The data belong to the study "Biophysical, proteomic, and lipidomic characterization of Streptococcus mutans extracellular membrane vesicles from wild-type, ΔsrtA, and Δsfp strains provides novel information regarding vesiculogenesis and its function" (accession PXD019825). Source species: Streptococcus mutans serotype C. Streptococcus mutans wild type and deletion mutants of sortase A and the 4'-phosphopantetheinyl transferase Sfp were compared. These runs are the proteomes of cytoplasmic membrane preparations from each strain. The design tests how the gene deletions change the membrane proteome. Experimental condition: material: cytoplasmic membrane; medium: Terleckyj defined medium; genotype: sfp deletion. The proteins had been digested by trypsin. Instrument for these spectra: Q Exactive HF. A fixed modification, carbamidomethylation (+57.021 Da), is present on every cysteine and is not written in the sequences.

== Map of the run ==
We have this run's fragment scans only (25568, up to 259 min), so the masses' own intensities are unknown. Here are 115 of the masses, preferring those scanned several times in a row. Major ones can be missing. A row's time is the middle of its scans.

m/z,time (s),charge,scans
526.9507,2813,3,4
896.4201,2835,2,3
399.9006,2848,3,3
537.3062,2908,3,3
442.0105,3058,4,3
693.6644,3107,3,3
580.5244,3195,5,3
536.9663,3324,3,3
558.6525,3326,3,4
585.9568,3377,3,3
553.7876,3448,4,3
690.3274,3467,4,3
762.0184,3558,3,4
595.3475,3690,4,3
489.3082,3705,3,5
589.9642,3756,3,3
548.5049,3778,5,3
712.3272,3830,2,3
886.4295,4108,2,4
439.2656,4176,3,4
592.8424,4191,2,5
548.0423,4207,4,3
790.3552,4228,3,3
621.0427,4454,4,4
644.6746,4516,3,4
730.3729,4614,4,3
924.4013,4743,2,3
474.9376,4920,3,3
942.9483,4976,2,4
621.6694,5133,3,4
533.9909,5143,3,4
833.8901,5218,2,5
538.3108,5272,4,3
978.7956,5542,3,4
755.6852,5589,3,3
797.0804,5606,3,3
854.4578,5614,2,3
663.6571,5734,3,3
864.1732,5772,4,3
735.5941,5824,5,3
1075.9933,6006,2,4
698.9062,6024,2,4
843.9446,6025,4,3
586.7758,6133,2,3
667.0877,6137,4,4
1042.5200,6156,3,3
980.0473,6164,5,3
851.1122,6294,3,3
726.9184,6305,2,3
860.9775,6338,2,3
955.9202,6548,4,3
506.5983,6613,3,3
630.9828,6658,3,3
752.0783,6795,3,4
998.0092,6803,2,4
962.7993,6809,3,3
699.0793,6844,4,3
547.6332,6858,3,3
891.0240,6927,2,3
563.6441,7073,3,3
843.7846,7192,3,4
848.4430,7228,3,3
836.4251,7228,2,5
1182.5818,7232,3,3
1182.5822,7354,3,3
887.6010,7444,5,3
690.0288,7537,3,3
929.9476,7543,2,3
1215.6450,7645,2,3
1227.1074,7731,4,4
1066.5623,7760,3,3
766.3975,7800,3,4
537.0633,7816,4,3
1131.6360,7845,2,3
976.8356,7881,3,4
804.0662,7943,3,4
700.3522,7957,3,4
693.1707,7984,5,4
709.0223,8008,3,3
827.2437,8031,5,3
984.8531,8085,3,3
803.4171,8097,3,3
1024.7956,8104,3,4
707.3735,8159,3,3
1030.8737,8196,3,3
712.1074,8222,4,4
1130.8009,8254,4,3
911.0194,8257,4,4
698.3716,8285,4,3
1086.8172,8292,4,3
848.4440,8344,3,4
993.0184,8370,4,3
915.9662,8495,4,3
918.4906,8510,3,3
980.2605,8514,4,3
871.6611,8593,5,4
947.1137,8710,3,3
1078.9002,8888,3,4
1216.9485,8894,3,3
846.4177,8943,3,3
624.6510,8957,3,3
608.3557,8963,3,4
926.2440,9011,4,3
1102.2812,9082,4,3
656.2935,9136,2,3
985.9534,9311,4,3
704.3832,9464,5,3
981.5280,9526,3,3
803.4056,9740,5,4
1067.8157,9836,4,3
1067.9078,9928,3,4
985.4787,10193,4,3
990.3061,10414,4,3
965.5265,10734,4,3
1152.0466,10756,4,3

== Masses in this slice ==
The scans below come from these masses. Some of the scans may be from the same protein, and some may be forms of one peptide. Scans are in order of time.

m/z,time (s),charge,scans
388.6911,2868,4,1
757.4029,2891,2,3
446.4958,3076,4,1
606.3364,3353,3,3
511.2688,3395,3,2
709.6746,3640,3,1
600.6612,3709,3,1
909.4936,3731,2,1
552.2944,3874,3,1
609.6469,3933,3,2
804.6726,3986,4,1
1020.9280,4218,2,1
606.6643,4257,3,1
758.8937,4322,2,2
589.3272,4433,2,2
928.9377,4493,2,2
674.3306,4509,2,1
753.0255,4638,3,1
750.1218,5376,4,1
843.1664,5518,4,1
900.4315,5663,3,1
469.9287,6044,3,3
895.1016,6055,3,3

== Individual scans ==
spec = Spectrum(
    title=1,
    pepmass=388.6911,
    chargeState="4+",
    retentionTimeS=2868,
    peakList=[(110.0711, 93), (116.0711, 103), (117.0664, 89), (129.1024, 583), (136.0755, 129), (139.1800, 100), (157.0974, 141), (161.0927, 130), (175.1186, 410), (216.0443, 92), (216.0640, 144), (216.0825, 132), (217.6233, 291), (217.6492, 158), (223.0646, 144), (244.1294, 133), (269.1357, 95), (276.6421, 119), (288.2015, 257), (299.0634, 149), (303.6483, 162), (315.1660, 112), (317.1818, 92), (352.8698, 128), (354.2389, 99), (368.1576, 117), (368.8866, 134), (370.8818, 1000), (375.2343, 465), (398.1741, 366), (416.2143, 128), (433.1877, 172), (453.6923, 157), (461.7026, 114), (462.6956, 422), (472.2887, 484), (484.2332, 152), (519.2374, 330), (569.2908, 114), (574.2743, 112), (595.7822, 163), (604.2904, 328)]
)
Sequences that fit: {"TSGVAVIEGNNPSLR with a calcium ion in place of two protons (+37.947 Da) (unlocalised)": "90%"}
Source protein: Glucosyltransferase-I (gtfB, P08987) (or a close relative)
Interpreted peaks: y(1) 175.1186, y(2) 288.2015, y(3) 375.2343, y(4) 472.2887, y(8)++ 462.6956, y(9)++ 519.2374, y(11)++ 604.2904, b(5) 416.2143, y(8)-H2O++ 453.6923, y(11)-NH3++ 595.7822, a(2) 161.0927, int(SGV) 244.1294, int(SGVA) 315.1660

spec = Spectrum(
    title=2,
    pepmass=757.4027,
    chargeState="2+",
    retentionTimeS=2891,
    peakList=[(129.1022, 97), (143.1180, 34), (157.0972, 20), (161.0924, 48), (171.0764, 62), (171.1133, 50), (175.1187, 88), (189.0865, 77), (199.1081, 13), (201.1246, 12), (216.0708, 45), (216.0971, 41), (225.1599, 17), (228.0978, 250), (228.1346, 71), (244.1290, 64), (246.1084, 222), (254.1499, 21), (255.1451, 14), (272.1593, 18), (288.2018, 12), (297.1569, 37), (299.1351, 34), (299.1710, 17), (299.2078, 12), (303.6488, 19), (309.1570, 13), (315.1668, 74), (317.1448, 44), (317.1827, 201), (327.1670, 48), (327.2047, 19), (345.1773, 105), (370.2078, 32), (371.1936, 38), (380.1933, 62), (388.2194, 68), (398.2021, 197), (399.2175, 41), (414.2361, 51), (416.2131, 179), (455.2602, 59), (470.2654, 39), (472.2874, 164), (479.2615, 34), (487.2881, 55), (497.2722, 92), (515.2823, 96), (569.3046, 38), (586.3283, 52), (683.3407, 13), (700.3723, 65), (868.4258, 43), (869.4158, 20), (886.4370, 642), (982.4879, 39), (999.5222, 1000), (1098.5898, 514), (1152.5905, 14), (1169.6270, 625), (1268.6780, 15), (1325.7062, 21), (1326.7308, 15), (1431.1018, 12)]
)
Against scan 1, this peptide measures about 37.94 Da lighter. Shared peaks include that scan's b(5), y(1), y(2) and y(4).
Sequences that fit: {"TSGVAVIEGNNPSLR": "99%"}
Source protein: Glucosyltransferase-I (gtfB, P08987) (or a close relative)
Interpreted peaks: y(1) 175.1187, y(2) 288.2018, y(4) 472.2874, y(5) 586.3283, y(6) 700.3723, y(8) 886.4370, y(9) 999.5222, y(10) 1098.5898, y(11) 1169.6270, y(13) 1325.7062, b(2) 189.0865, b(3) 246.1084, b(4) 345.1773, b(5) 416.2131, b(6) 515.2823, y(4)-NH3 455.2602, y(5)-NH3 569.3046, y(6)-NH3 683.3407, y(8)-H2O 868.4258, y(8)-NH3 869.4158, y(9)-NH3 982.4879, y(11)-NH3 1152.5905, b(2)-H2O 171.0764, b(3)-H2O 228.0978, b(4)-H2O 327.1670, b(5)-H2O 398.2021, b(6)-H2O 497.2722, a(2) 161.0924, a(4) 317.1827, a(5) 388.2194, a(6) 487.2881, int(GV-CO) 129.1022, int(VA-CO) 143.1180, int(GV) 157.0972, int(VA) 171.1133, int(SL) 201.1246, int(GVA) 228.1346, int(SGV) 244.1290, int(NPS) 299.1351, int(SGVA) 315.1668, int(GVAV) 327.2047

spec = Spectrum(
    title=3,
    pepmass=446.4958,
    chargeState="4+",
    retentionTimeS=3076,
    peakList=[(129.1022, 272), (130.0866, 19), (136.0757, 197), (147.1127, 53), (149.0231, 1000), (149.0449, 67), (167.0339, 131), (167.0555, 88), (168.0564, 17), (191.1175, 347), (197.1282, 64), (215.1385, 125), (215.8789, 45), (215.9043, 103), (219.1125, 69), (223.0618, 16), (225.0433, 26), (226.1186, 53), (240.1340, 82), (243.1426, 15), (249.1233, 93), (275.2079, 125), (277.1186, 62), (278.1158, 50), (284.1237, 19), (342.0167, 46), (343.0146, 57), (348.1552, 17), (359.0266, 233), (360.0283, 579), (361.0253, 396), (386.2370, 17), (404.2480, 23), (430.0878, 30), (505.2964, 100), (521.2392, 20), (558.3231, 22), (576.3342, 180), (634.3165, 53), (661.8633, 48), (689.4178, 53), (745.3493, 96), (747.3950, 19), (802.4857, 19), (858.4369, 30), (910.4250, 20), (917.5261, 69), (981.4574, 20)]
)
Sequences that fit: {"AFEIYNKDLLATEKK": "99%"}
Source protein: Glucosyltransferase-I (gtfB, P08987) (or a close relative)
Interpreted peaks: y(1) 147.1127, y(2) 275.2079, y(3) 404.2480, y(4) 505.2964, y(5) 576.3342, y(6) 689.4178, y(8) 917.5261, y(11)++ 661.8633, b(2) 219.1125, b(3) 348.1552, b(8) 981.4574, y(1)-H2O 129.1022, y(1)-NH3 130.0866, y(3)-H2O 386.2370, y(5)-H2O 558.3231, a(2) 191.1175, immonium Y 136.0757

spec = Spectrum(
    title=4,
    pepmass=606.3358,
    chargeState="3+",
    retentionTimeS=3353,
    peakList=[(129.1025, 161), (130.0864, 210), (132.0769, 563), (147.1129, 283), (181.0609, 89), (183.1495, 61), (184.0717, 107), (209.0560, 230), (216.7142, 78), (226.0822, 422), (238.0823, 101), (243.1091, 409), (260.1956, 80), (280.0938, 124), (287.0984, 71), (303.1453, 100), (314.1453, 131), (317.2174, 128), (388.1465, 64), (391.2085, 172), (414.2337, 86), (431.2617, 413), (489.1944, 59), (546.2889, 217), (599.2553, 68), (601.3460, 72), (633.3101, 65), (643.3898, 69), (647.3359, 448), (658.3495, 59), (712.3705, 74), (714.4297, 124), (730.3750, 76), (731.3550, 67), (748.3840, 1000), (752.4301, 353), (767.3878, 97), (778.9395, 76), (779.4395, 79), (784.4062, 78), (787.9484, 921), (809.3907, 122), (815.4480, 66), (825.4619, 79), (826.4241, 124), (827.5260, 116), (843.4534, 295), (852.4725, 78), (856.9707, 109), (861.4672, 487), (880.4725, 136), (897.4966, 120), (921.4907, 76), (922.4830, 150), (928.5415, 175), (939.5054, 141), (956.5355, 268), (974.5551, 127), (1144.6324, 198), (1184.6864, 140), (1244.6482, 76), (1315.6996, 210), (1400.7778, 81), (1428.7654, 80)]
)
Sequences that fit: {"NQAYRPLLLTTDNGIK": "99%"}
Source protein: Glucosyltransferase-I (gtfB, P08987) (or a close relative)
Interpreted peaks: y(1) 147.1129, y(2) 260.1956, y(3) 317.2174, y(4) 431.2617, y(5) 546.2889, y(6) 647.3359, y(7) 748.3840, y(8) 861.4672, y(9) 974.5551, y(11) 1184.6864, y(13)++ 752.4301, y(14)++ 787.9484, b(2) 243.1091, b(3) 314.1453, b(5) 633.3101, b(7) 843.4534, b(8) 956.5355, y(1)-H2O 129.1025, y(1)-NH3 130.0864, y(4)-NH3 414.2337, y(7)-NH3 731.3550, y(14)-H2O++ 778.9395, y(14)-NH3++ 779.4395, b(2)-NH3 226.0822, b(7)-NH3 826.4241, b(8)-NH3 939.5054, a(7) 815.4480, a(8) 928.5415, int(DNG) 287.0984, int(TDNG) 388.1465, int(AYR) 391.2085

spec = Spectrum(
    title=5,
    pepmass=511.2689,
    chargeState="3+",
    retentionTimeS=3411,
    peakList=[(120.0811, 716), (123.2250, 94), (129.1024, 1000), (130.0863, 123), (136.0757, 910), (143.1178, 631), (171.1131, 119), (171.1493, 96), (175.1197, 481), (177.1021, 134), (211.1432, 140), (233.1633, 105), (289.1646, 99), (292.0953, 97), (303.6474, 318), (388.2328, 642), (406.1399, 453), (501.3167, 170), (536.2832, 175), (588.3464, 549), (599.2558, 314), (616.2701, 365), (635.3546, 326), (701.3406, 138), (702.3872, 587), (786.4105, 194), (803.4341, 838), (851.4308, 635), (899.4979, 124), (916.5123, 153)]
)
Sequences that fit: {"SGM[+15.9949]NPLITNSLVNR": "99%"}
Source protein: Glucosyltransferase-I (gtfB, P08987) (or a close relative)
Interpreted peaks: y(1) 175.1197, y(2) 289.1646, y(3) 388.2328, y(4) 501.3167, y(5) 588.3464, y(6) 702.3872, y(7) 803.4341, y(8) 916.5123, b(3) 292.0953, b(4) 406.1399, b(6) 616.2701, y(7)-NH3 786.4105, y(8)-NH3 899.4979, b(6)-NH3 599.2558, int(PL) 211.1432

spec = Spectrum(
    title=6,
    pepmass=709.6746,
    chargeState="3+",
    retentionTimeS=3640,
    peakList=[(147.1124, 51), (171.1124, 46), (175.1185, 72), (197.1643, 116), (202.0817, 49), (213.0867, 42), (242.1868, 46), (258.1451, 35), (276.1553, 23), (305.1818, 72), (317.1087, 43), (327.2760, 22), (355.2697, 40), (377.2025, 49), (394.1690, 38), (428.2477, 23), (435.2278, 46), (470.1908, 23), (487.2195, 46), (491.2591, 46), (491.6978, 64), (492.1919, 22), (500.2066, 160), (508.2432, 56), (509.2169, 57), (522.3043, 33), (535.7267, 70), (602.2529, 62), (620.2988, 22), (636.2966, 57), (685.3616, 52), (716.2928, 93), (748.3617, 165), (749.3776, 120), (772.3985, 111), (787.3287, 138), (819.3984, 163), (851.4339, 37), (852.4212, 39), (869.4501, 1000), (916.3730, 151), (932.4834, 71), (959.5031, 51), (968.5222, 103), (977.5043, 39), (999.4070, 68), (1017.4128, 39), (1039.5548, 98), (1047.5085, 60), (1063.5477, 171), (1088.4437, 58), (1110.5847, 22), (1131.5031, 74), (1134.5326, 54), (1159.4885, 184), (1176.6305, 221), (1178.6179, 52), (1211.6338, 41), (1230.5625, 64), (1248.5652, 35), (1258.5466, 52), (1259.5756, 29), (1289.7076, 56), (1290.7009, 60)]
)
Sequences that fit: {"NRTDDNAETAAVPSYSFIR": "99%"}
Source protein: Glucosyltransferase-I (gtfB, P08987) (or a close relative)
Interpreted peaks: y(1) 175.1185, y(4) 522.3043, y(5) 685.3616, y(6) 772.3985, y(7) 869.4501, y(7)++ 435.2278, y(8) 968.5222, y(9) 1039.5548, y(10) 1110.5847, y(11) 1211.6338, b(4) 487.2195, b(5) 602.2529, b(6) 716.2928, b(7) 787.3287, b(7)++ 394.1690, b(8) 916.3730, b(9) 1017.4128, b(9)++ 509.2169, b(10) 1088.4437, b(11) 1159.4885, b(12) 1258.5466, y(7)-H2O 851.4339, y(7)-NH3 852.4212, b(4)-NH3 470.1908, b(9)-H2O 999.4070, b(9)-H2O++ 500.2066, b(10)-H2O++ 535.7267, a(11) 1131.5031, a(12) 1230.5625, int(AV) 171.1124

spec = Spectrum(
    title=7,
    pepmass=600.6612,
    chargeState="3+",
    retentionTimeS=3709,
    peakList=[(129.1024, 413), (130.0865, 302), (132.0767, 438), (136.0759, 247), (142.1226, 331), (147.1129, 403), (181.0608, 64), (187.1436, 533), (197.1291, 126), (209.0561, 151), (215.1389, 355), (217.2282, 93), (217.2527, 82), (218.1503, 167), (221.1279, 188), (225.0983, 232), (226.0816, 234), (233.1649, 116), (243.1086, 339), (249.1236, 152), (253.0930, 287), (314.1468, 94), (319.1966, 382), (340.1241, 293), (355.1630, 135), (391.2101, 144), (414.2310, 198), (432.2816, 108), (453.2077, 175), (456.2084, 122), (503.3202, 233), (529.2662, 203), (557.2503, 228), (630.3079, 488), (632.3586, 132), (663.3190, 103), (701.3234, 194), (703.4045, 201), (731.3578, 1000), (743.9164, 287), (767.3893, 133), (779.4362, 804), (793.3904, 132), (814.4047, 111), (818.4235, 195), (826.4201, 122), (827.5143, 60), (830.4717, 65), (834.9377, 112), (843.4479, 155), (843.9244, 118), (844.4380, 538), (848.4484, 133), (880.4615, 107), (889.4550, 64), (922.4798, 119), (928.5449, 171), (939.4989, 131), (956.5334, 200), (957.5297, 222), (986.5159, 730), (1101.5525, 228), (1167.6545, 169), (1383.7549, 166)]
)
Compared with scan 4, the neutral mass is about 17.02 Da lighter. Shared peaks include that scan's b(2), b(3), b(7), b(8) and y(1). Shifted by that mass: that scan's y(4) to 414.2310, y(5) to 529.2662, y(6) to 630.3079, y(7) to 731.3578, y(8) to 844.4380.
Sequences that fit: {"NQAYRPLLLTTDN[-17.0265]GIK": "70%"}
Source protein: Glucosyltransferase-I (gtfB, P08987) (or a close relative), if the peptide is right
Interpreted peaks: y(1) 147.1129, y(4) 414.2310, y(5) 529.2662, y(6) 630.3079, y(7) 731.3578, y(8) 844.4380, y(9) 957.5297, y(11) 1167.6545, y(13)++ 743.9164, y(14)++ 779.4362, b(2) 243.1086, b(3) 314.1468, b(7) 843.4479, b(8) 956.5334, y(1)-H2O 129.1024, y(1)-NH3 130.0865, b(2)-H2O 225.0983, b(2)-NH3 226.0816, b(7)-NH3 826.4201, b(8)-NH3 939.4989, b(15)-H2O++ 818.4235, int(LT-CO) 187.1436, int(LT-H2O) 197.1291, int(LT) 215.1389, int(AYR) 391.2101, immonium Y 136.0759

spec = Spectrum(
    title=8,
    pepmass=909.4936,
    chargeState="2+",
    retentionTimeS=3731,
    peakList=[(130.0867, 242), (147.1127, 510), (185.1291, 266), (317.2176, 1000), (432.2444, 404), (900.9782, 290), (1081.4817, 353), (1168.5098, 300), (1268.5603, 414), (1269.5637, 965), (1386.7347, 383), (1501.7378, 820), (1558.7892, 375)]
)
Relative to scan 4, this peptide measures about 0.99 Da heavier. The peaks in common include scan 4's y(1) and y(3). Moved by the same mass: scan 4's y(4) to 432.2444.
Sequences that fit: {"NQAYRPLLLTTDN[+0.9840]GIK": "85%"}
Source protein: Glucosyltransferase-I (gtfB, P08987) (or a close relative)
Interpreted peaks: y(1) 147.1127, y(3) 317.2176, y(4) 432.2444, b(12) 1386.7347, b(14) 1558.7892, y(1)-NH3 130.0867, p-NH3++ 900.9782

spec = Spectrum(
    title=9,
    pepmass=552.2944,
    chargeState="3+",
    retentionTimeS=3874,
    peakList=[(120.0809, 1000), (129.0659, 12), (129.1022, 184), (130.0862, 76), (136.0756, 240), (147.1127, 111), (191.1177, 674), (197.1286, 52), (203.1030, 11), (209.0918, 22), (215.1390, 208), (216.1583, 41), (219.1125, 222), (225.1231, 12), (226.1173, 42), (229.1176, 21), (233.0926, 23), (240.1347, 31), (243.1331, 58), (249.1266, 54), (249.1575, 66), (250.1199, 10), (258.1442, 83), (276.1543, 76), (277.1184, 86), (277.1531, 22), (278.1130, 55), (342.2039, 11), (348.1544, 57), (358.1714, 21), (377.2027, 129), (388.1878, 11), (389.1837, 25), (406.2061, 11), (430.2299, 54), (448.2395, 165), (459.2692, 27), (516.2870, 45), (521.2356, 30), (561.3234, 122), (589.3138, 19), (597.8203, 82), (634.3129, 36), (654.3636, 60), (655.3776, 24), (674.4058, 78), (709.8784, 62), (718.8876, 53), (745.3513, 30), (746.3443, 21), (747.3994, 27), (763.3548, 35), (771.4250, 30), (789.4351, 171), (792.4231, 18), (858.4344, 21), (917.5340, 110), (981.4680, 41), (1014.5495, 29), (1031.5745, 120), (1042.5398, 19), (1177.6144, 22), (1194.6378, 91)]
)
Against scan 3, the neutral mass is about 128.09 Da lighter. Recurring here: that scan's b(2), b(3), b(8) and y(1). Shifted by that mass: that scan's y(3) to 276.1543 (y(2) here), y(4) to 377.2027 (y(3) here), y(5) to 448.2395 (y(4) here), y(6) to 561.3234 (y(5) here), y(8) to 789.4351 (y(7) here).
Sequences that fit: {"AFEIYNKDLLATEK": "99%"}
Source protein: Glucosyltransferase-I (gtfB, P08987) (or a close relative)
Interpreted peaks: y(1) 147.1127, y(2) 276.1543, y(3) 377.2027, y(4) 448.2395, y(5) 561.3234, y(6) 674.4058, y(7) 789.4351, y(8) 917.5340, y(8)++ 459.2692, y(9) 1031.5745, y(9)++ 516.2870, y(10) 1194.6378, y(10)++ 597.8203, y(11)++ 654.3636, y(12)++ 718.8876, y(13)++ 792.4231, b(2) 219.1125, b(3) 348.1544, b(8) 981.4680, y(1)-H2O 129.1022, y(1)-NH3 130.0862, y(2)-H2O 258.1442, y(4)-H2O 430.2299, y(7)-H2O 771.4250, y(9)-NH3 1014.5495, y(10)-NH3 1177.6144, y(10)-NH3++ 589.3138, y(12)-H2O++ 709.8784, a(2) 191.1177, int(EI-CO) 215.1390, int(EI-H2O) 225.1231, int(DL) 229.1176, int(EI) 243.1331, int(IY-CO) 249.1575, int(YN-CO) 250.1199, int(FE) 277.1184, int(IY) 277.1531, int(YN) 278.1130, int(DLL) 342.2039, int(NKD) 358.1714, int(YNK) 406.2061, int(YNKD) 521.2356, immonium F 120.0809, immonium Y 136.0756

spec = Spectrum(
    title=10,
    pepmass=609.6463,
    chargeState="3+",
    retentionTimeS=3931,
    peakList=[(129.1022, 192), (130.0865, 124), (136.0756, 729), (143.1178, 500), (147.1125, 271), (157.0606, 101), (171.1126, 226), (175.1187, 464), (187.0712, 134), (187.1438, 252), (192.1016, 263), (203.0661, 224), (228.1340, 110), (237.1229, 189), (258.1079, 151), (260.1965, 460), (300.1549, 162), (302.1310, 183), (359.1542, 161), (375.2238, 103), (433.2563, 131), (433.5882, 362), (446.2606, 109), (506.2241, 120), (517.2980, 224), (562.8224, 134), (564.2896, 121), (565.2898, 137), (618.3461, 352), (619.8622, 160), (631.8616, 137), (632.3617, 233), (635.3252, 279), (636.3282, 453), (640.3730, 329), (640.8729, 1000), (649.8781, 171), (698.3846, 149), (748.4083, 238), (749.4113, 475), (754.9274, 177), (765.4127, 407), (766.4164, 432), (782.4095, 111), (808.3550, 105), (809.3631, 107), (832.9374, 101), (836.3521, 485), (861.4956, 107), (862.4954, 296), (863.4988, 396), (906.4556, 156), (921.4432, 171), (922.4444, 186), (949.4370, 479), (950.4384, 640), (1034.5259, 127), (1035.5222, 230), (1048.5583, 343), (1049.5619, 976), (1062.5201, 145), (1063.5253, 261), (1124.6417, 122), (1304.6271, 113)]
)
Sequences that fit: {"YTNDRGELIFTAADIK": "99%"}
Source protein: Glucosyltransferase-I (gtfB, P08987) (or a close relative)
Interpreted peaks: y(1) 147.1125, y(2) 260.1965, y(3) 375.2238, y(4) 446.2606, y(5) 517.2980, y(6) 618.3461, y(7) 765.4127, b(7) 836.3521, b(8) 949.4370, b(9) 1062.5201, y(1)-H2O 129.1022, y(1)-NH3 130.0865, a(2) 237.1229, a(7) 808.3550, a(8) 921.4432, a(9) 1034.5259, int(AAD) 258.1079, int(GEL) 300.1549, int(TAAD) 359.1542, immonium Y 136.0756, a(7) isotope 809.3631, a(8) isotope 922.4444

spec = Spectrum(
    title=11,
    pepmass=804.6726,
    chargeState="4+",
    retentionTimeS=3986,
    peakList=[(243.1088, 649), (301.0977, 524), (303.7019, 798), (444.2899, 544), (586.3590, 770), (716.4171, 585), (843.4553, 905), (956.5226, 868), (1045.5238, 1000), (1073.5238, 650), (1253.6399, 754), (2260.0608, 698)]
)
Sequences that fit: {"NQAYRPLLLTTDNGIKAYHSDQEAAGLVR selected as M+1": "90%"}
Source protein: Glucosyltransferase-I (gtfB, P08987) (or a close relative)
Interpreted peaks: y(4) 444.2899, y(6) 586.3590, y(10) 1045.5238, y(20)++ 1073.5238, b(2) 243.1088, b(7) 843.4553, b(8) 956.5226

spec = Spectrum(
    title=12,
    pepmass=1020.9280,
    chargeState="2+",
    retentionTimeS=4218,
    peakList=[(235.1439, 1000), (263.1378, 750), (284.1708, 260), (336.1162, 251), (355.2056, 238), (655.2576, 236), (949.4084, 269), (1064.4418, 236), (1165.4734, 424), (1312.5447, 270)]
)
Sequences that fit: {"VYYGDMFTDDGQYMAHK": "90%"}
Source protein: Glucosyltransferase-I (gtfB, P08987) (or a close relative)
Interpreted peaks: y(2) 284.1708, y(3) 355.2056, y(8) 949.4084, y(9) 1064.4418, y(10) 1165.4734, y(11) 1312.5447, b(2) 263.1378, a(2) 235.1439, int(YGD) 336.1162

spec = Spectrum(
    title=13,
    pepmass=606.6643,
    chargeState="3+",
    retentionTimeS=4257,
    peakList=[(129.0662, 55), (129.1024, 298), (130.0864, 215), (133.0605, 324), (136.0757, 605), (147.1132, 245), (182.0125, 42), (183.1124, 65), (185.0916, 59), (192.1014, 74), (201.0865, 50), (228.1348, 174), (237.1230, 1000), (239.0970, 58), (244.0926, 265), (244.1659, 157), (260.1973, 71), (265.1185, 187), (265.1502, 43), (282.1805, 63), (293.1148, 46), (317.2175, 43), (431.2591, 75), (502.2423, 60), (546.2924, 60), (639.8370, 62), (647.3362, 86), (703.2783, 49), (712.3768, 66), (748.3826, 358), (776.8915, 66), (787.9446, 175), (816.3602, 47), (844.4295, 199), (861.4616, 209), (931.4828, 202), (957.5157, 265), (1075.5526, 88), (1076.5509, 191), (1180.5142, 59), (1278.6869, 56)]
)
Compared with scan 4, this peptide measures about 0.99 Da heavier. The peaks in common include scan 4's y(2), y(3), y(4), y(5), y(6), y(7), y(8) and y(14)++. Moved by the same mass: scan 4's b(2) to 244.0926, b(7) to 844.4295, b(8) to 957.5157.
Sequences that fit: {"N[+0.9840]QAYRPLLLTTDNGIK": "75%", "NQ[+0.9840]AYRPLLLTTDNGIK": "25%"}
Too few site-determining ions to place the modification firmly.
Source protein: Glucosyltransferase-I (gtfB, P08987) (or a close relative)
Interpreted peaks for the first candidate: y(1) 147.1132, y(2) 260.1973, y(3) 317.2175, y(4) 431.2591, y(5) 546.2924, y(6) 647.3362, y(7) 748.3826, y(8) 861.4616, y(14)++ 787.9446, b(2) 244.0926, b(7) 844.4295, b(8) 957.5157, y(1)-H2O 129.1024, y(1)-NH3 130.0864, immonium Y 136.0757

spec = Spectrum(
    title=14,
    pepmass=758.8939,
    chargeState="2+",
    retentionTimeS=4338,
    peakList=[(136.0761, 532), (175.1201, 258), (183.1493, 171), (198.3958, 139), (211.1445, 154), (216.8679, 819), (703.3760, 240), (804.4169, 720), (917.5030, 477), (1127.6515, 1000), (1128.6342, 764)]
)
Sequences that fit: {"SGMNPLITNSLVN[+0.9840]R": "60%", "SGMNPLITN[+0.9840]SLVNR": "25%"}
Too few site-determining ions to place the modification firmly.
Source protein: Glucosyltransferase-I (gtfB, P08987) (or a close relative)
Interpreted peaks for the first candidate: y(1) 175.1201, y(6) 703.3760, y(7) 804.4169, y(8) 917.5030, y(10) 1127.6515, int(PL-CO) 183.1493, int(PL) 211.1445

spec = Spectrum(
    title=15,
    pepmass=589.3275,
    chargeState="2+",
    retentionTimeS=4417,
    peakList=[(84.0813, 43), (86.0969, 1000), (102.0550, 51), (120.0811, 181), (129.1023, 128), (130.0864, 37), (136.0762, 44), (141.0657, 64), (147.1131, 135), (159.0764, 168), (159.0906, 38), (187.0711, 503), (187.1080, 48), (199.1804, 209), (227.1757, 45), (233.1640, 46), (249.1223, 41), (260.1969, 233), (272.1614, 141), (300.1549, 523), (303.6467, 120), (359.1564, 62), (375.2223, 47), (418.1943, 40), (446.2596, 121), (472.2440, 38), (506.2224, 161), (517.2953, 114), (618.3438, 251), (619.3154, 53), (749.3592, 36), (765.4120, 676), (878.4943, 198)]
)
Against scan 10, this peptide measures about 649.28 Da lighter. The peaks in common include scan 10's y(1), y(2), y(3), y(4), y(5), y(6) and y(7). Shifted by that mass: scan 10's b(7) to 187.0711 (b(2) here), b(8) to 300.1549 (b(3) here).
Sequences that fit: {"GELIFTAADIK": "99%"}
Source protein: Glucosyltransferase-I (gtfB, P08987) (or a close relative)
Interpreted peaks: y(1) 147.1131, y(2) 260.1969, y(3) 375.2223, y(4) 446.2596, y(5) 517.2953, y(6) 618.3438, y(7) 765.4120, y(8) 878.4943, b(2) 187.0711, b(3) 300.1549, y(1)-H2O 129.1023, y(1)-NH3 130.0864, a(2) 159.0764, a(3) 272.1614, int(LI-CO) 199.1804, int(LI) 227.1757, int(FT) 249.1223, int(TAAD) 359.1564, immonium K-NH3 84.0813, immonium L/I 86.0969, immonium E 102.0550, immonium F 120.0811

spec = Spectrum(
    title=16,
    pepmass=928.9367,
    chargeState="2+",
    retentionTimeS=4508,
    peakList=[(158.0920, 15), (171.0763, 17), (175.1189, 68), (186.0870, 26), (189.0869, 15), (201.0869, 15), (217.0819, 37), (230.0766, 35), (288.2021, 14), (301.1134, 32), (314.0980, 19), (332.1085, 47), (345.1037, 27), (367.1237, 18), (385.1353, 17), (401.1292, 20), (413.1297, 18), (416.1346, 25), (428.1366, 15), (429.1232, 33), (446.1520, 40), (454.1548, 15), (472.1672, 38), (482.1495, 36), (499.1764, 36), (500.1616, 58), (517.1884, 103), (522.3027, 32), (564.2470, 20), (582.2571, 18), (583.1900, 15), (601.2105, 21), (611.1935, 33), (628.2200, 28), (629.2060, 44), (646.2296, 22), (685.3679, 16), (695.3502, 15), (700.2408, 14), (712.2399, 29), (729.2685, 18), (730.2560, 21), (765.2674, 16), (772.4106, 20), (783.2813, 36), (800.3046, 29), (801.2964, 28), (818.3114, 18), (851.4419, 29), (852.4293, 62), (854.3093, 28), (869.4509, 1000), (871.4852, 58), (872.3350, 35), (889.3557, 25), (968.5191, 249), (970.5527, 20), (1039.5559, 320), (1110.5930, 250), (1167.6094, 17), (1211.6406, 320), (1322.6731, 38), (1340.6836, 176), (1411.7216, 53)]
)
Compared with scan 6, the neutral mass is about 270.14 Da lighter. Recurring here: scan 6's y(1), y(4), y(5), y(7), y(8), y(9), y(10) and y(11). Shifted by that mass: that scan's b(4) to 217.0819 (b(2) here), b(5) to 332.1085 (b(3) here), b(6) to 446.1520 (b(4) here), b(7) to 517.1884 (b(5) here), b(8) to 646.2296 (b(6) here).
Sequences that fit: {"TDDNAETAAVPSYSFIR": "99%"}
Source protein: Glucosyltransferase-I (gtfB, P08987) (or a close relative)
Interpreted peaks: y(1) 175.1189, y(2) 288.2021, y(4) 522.3027, y(5) 685.3679, y(7) 869.4509, y(8) 968.5191, y(9) 1039.5559, y(10) 1110.5930, y(11) 1211.6406, y(12) 1340.6836, y(13) 1411.7216, b(2) 217.0819, b(3) 332.1085, b(4) 446.1520, b(5) 517.1884, b(6) 646.2296, b(8) 818.3114, b(9) 889.3557, y(1)-NH3 158.0920, y(7)-H2O 851.4419, y(7)-NH3 852.4293, y(12)-H2O 1322.6731, b(3)-H2O 314.0980, b(4)-H2O 428.1366, b(4)-NH3 429.1232, b(5)-H2O 499.1764, b(5)-NH3 500.1616, b(6)-H2O 628.2200, b(6)-NH3 629.2060, b(7)-H2O 729.2685, b(7)-NH3 730.2560, b(8)-H2O 800.3046, b(8)-NH3 801.2964, a(2) 189.0869, int(NA) 186.0870, int(AE) 201.0869, int(DN) 230.0766, int(DNA) 301.1134, int(DDN) 345.1037, int(PSYSF) 582.2571

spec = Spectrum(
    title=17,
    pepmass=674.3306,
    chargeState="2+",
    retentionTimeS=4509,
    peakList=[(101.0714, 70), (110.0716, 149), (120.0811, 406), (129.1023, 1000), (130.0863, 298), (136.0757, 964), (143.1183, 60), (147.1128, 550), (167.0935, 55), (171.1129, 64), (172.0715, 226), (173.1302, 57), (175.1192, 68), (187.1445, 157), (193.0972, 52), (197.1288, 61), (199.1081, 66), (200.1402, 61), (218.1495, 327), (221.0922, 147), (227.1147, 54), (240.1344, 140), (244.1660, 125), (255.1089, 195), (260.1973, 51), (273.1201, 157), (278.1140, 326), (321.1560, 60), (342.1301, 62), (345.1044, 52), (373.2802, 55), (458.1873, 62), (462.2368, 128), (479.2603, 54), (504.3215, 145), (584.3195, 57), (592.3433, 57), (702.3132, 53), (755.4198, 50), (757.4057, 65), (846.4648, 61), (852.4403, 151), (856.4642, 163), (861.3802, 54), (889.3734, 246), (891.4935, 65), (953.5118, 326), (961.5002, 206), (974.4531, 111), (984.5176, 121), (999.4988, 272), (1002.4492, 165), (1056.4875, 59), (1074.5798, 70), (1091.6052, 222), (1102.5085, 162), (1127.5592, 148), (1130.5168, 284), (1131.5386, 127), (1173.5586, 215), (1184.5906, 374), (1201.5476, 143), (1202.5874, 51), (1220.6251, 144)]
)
Sequences that fit: {"YGGAFLEELQAK + a sodium ion in place of a proton (+21.982 Da) (site open)": "90%"}
Source protein: Glucosyltransferase-I (gtfB, P08987) (or a close relative)
Interpreted peaks: y(1) 147.1128, y(2) 218.1495, y(7) 852.4403, y(8) 999.4988, y(10) 1127.5592, y(11) 1184.5906, b(2) 221.0922, b(3) 278.1140, b(8) 889.3734, b(9) 1002.4492, b(10) 1130.5168, b(11) 1201.5476, y(1)-H2O 129.1023, y(1)-NH3 130.0863, y(2)-H2O 200.1402, a(2) 193.0972, a(9) 974.4531, a(10) 1102.5085, a(11) 1173.5586, immonium Q 101.0714, immonium F 120.0811, immonium Y 136.0757

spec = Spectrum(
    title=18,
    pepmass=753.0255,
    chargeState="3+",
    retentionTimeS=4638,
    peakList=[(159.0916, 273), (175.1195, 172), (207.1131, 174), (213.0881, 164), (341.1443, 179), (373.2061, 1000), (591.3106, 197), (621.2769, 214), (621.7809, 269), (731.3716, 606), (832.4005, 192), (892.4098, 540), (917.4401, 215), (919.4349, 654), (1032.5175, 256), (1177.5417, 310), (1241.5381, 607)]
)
Sequences that fit: {"GIKVM[+15.9949]ADWVPDQM[+15.9949]YAFPEK": "90%"}
Source protein: Glucosyltransferase-I (gtfB, P08987)
Interpreted peaks: y(3) 373.2061, y(5) 591.3106, y(10) 1241.5381, y(10)++ 621.2769, b(7) 731.3716, y(10)-CH4SO 1177.5417, int(PDQ) 341.1443, immonium W 159.0916, y(10)++ isotope 621.7809

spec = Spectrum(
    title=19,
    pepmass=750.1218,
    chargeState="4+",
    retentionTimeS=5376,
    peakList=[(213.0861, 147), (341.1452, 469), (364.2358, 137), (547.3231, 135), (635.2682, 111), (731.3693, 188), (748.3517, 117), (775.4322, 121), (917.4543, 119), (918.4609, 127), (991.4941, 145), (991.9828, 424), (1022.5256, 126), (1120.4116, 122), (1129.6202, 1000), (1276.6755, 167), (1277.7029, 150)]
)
Sequences that fit: {"GIKVM[+15.9949]ADWVPDQMYAFPEKEVVTATR": "90%"}
Source protein: Glucosyltransferase-I (gtfB, P08987)
Interpreted peaks: y(5) 547.3231, y(7) 775.4322, y(10) 1129.6202, y(11) 1276.6755, y(17)++ 991.4941, b(7) 731.3693, b(8) 917.4543, int(PD) 213.0861, int(PDQ) 341.1452, b(8) isotope 918.4609

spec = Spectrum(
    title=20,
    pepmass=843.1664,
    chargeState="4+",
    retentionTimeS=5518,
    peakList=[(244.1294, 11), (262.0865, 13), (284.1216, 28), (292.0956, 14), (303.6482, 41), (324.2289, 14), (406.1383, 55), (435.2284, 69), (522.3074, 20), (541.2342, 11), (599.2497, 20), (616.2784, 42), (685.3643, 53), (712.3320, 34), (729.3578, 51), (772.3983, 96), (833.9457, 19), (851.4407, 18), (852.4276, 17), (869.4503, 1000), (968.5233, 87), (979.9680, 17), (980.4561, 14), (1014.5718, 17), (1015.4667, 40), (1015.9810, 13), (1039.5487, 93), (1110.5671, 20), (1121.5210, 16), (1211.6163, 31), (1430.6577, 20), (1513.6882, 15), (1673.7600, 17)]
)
Against scan 5, the neutral mass is about 1837.85 Da heavier. Recurring here: scan 5's b(3), b(4) and b(6).
Sequences that fit: {"SGM[+15.9949]NPLITNSLVNRTDDNAETAAVPSYSFIR": "90%"}
Source protein: Glucosyltransferase-I (gtfB, P08987) (or a close relative)
Interpreted peaks: y(4) 522.3074, y(5) 685.3643, y(6) 772.3983, y(7) 869.4503, y(7)++ 435.2284, y(8) 968.5233, y(9) 1039.5487, b(3) 292.0956, b(4) 406.1383, b(6) 616.2784, b(7) 729.3578, b(18)++ 979.9680, y(7)-H2O 851.4407, y(7)-NH3 852.4276, b(6)-NH3 599.2497, b(7)-NH3 712.3320, b(21)-H2O++ 1121.5210, int(TAA) 244.1294, int(M[+15.9949]N) 262.0865, int(PLI) 324.2289

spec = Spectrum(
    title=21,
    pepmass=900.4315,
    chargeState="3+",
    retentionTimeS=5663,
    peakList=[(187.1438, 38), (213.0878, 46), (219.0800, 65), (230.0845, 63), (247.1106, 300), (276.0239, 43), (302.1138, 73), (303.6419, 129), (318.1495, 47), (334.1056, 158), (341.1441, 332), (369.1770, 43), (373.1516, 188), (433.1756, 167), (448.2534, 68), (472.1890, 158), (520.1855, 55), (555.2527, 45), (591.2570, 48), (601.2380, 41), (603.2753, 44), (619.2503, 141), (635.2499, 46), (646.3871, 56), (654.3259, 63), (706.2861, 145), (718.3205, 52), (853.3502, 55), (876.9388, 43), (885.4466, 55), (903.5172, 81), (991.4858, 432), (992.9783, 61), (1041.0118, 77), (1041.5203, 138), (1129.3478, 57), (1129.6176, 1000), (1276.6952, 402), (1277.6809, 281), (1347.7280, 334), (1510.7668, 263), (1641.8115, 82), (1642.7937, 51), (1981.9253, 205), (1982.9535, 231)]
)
Compared with scan 19, the neutral mass is about 298.19 Da lighter. Shared peaks include that scan's y(10), y(11) and y(17)++. Moved by the same mass: that scan's b(7) to 433.1756 (b(4) here).
Sequences that fit: {"VM[+15.9949]ADWVPDQMYAFPEKEVVTATR": "99%"}
Source protein: Glucosyltransferase-I (gtfB, P08987)
Interpreted peaks: y(4) 448.2534, y(6) 646.3871, y(8) 903.5172, y(10) 1129.6176, y(11) 1276.6952, y(12) 1347.7280, y(13) 1510.7668, y(14) 1641.8115, y(15)++ 885.4466, y(17)++ 991.4858, y(18)++ 1041.0118, b(2) 247.1106, b(3) 318.1495, b(4) 433.1756, b(5) 619.2503, b(6) 718.3205, y(15)-NH3++ 876.9388, b(4)-CH4SO 369.1770, b(5)-CH4SO 555.2527, b(5)-H2O 601.2380, b(6)-CH4SO 654.3259, a(5) 591.2570, int(PD) 213.0878, int(M[+15.9949]A) 219.0800, int(DW) 302.1138, int(M[+15.9949]AD) 334.1056, int(PDQ) 341.1441, int(ADW) 373.1516, int(M[+15.9949]ADW) 520.1855, int(PDQMY) 635.2499, int(PDQMYA) 706.2861, y(18)++ isotope 1041.5203

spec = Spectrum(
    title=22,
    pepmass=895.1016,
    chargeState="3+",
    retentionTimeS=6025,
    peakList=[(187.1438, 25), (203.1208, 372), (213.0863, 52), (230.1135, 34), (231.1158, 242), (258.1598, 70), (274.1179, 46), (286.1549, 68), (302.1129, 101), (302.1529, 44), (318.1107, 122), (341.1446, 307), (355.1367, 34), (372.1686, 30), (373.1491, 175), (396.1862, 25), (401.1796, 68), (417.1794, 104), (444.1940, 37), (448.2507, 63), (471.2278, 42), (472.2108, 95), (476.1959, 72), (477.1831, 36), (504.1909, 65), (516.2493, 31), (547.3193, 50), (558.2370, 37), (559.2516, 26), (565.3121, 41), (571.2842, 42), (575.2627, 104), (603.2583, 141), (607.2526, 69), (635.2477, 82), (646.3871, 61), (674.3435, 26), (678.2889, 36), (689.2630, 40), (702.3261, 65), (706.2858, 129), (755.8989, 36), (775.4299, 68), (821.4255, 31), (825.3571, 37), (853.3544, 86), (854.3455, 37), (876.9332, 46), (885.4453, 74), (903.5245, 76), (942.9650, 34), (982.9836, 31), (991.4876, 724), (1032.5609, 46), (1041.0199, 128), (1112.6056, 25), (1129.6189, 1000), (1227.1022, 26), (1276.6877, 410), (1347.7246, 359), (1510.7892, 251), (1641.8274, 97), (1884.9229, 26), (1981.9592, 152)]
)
Relative to scan 21, this peptide measures about 15.99 Da lighter. The peaks in common include scan 21's y(10), y(11), y(12), y(13), y(14), y(15)++, y(17)++ and y(18)++. Shifted by that mass: that scan's b(2) to 231.1158, b(3) to 302.1529, b(4) to 417.1794, b(5) to 603.2583, b(6) to 702.3261.
Sequences that fit: {"VMADWVPDQMYAFPEKEVVTATR": "99%"}
Source protein: Glucosyltransferase-I (gtfB, P08987)
Interpreted peaks: y(4) 448.2507, y(5) 547.3193, y(6) 646.3871, y(7) 775.4299, y(8) 903.5245, y(9) 1032.5609, y(10) 1129.6189, y(10)++ 565.3121, y(11) 1276.6877, y(12) 1347.7246, y(13) 1510.7892, y(13)++ 755.8989, y(14) 1641.8274, y(14)++ 821.4255, y(15)++ 885.4453, y(16) 1884.9229, y(16)++ 942.9650, y(17) 1981.9592, y(17)++ 991.4876, y(18)++ 1041.0199, y(21)++ 1227.1022, b(2) 231.1158, b(3) 302.1529, b(4) 417.1794, b(5) 603.2583, b(6) 702.3261, y(15)-NH3++ 876.9332, a(2) 203.1208, a(5) 575.2627, int(PD) 213.0863, int(WV-CO) 258.1598, int(DW-CO) 274.1179, int(WV) 286.1549, int(DW) 302.1129, int(MAD) 318.1107, int(PDQ) 341.1446, int(ADW) 373.1491, int(DWV) 401.1796, int(MADW) 504.1909, int(PDQMY) 635.2477, int(PDQMYA) 706.2858

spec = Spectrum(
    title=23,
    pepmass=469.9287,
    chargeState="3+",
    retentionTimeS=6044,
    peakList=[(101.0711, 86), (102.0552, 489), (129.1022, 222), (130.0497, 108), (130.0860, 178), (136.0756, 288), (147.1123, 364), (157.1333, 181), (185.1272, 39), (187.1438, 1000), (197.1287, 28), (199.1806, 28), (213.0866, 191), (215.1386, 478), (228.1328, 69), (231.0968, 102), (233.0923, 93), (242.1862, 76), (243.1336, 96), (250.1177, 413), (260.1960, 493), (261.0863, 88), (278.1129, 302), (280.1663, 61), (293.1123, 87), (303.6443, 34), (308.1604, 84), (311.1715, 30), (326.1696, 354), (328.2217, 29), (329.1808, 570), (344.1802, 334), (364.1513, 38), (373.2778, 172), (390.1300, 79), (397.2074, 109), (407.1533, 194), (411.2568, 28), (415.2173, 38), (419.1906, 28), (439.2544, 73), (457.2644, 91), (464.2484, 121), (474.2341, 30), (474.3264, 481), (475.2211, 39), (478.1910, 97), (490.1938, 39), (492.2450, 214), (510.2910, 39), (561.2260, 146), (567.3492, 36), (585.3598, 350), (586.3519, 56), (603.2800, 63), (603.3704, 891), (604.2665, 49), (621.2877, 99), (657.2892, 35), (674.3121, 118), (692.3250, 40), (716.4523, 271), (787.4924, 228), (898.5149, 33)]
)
Sequences that fit: {"TINYEAIETLLK": "99%"}
Source protein: Glucosyltransferase-I (gtfB, P08987) (or a close relative)
Interpreted peaks: y(1) 147.1123, y(2) 260.1960, y(3) 373.2778, y(3)++ 187.1438, y(4) 474.3264, y(5) 603.3704, y(6) 716.4523, y(7) 787.4924, b(2) 215.1386, b(3) 329.1808, b(4) 492.2450, b(5) 621.2877, b(6) 692.3250, y(1)-H2O 129.1022, y(1)-NH3 130.0860, y(2)-H2O 242.1862, y(5)-H2O 585.3598, y(8)-H2O 898.5149, b(2)-H2O 197.1287, b(3)-H2O 311.1715, b(4)-H2O 474.2341, b(4)-NH3 475.2211, b(5)-H2O 603.2800, b(5)-NH3 604.2665, b(6)-H2O 674.3121, p-NH3+++ 464.2484, int(AI-CO) 157.1333, int(AI) 185.1272, int(ET-H2O) 213.0866, int(IN) 228.1328, int(ET) 231.0968, int(IE) 243.1336, int(NY-CO) 250.1177, int(NY) 278.1129, int(YE) 293.1123, int(IET-H2O) 326.1696, int(TLL) 328.2217, int(IET) 344.1802, int(YEA) 364.1513, int(NYE) 407.1533, int(AIET) 415.2173, int(IETL) 457.2644, int(NYEA) 478.1910, immonium E 102.0552, immonium Y 136.0756

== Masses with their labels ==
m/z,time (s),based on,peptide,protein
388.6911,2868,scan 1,TSGVAVIEGNNPSLR with a calcium ion in place of two protons (+37.947 Da) (unlocalised),gtfB (or a close relative)
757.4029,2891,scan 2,TSGVAVIEGNNPSLR,gtfB (or a close relative)
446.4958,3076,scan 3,AFEIYNKDLLATEKK,gtfB (or a close relative)
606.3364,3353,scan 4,NQAYRPLLLTTDNGIK,gtfB (or a close relative)
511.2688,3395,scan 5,SGM[+15.9949]NPLITNSLVNR,gtfB (or a close relative)
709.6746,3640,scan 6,NRTDDNAETAAVPSYSFIR,gtfB (or a close relative)
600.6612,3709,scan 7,NQAYRPLLLTTDN[-17.0265]GIK (uncertain),"gtfB (or a close relative), if the peptide is right"
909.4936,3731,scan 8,NQAYRPLLLTTDN[+0.9840]GIK,gtfB (or a close relative)
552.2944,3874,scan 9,AFEIYNKDLLATEK,gtfB (or a close relative)
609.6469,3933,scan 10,YTNDRGELIFTAADIK,gtfB (or a close relative)
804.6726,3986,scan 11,NQAYRPLLLTTDNGIKAYHSDQEAAGLVR selected as M+1,gtfB (or a close relative)
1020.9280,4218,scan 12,VYYGDMFTDDGQYMAHK,gtfB (or a close relative)
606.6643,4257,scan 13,N[+0.9840]QAYRPLLLTTDNGIK (site uncertain),gtfB (or a close relative)
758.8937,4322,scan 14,SGMNPLITNSLVN[+0.9840]R (site uncertain),gtfB (or a close relative)
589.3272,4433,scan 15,GELIFTAADIK,gtfB (or a close relative)
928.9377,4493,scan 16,TDDNAETAAVPSYSFIR,gtfB (or a close relative)
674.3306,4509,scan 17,YGGAFLEELQAK + a sodium ion in place of a proton (+21.982 Da) (site open),gtfB (or a close relative)
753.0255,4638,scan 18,GIKVM[+15.9949]ADWVPDQM[+15.9949]YAFPEK,gtfB
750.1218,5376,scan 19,GIKVM[+15.9949]ADWVPDQMYAFPEKEVVTATR,gtfB
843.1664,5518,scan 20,SGM[+15.9949]NPLITNSLVNRTDDNAETAAVPSYSFIR,gtfB (or a close relative)
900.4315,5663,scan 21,VM[+15.9949]ADWVPDQMYAFPEKEVVTATR,gtfB
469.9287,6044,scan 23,TINYEAIETLLK,gtfB (or a close relative)
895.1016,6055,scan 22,VMADWVPDQMYAFPEKEVVTATR,gtfB

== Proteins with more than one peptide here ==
- Scans 1, 2, 3, 4, 5, 6, 8, 9, 10, 11, 12, 13, 14, 15, 16, 17, 18, 19, 20, 21, 22 and 23: 17 peptides of Glucosyltransferase-I (gtfB, P08987). These scans cover residues 529-559, 594-608, 631-659, 704-718, 735-779, 923-948 and 981-992 of its 1476 residues. 14 of the peptides could also come from a close relative. Scan 7 may belong here too.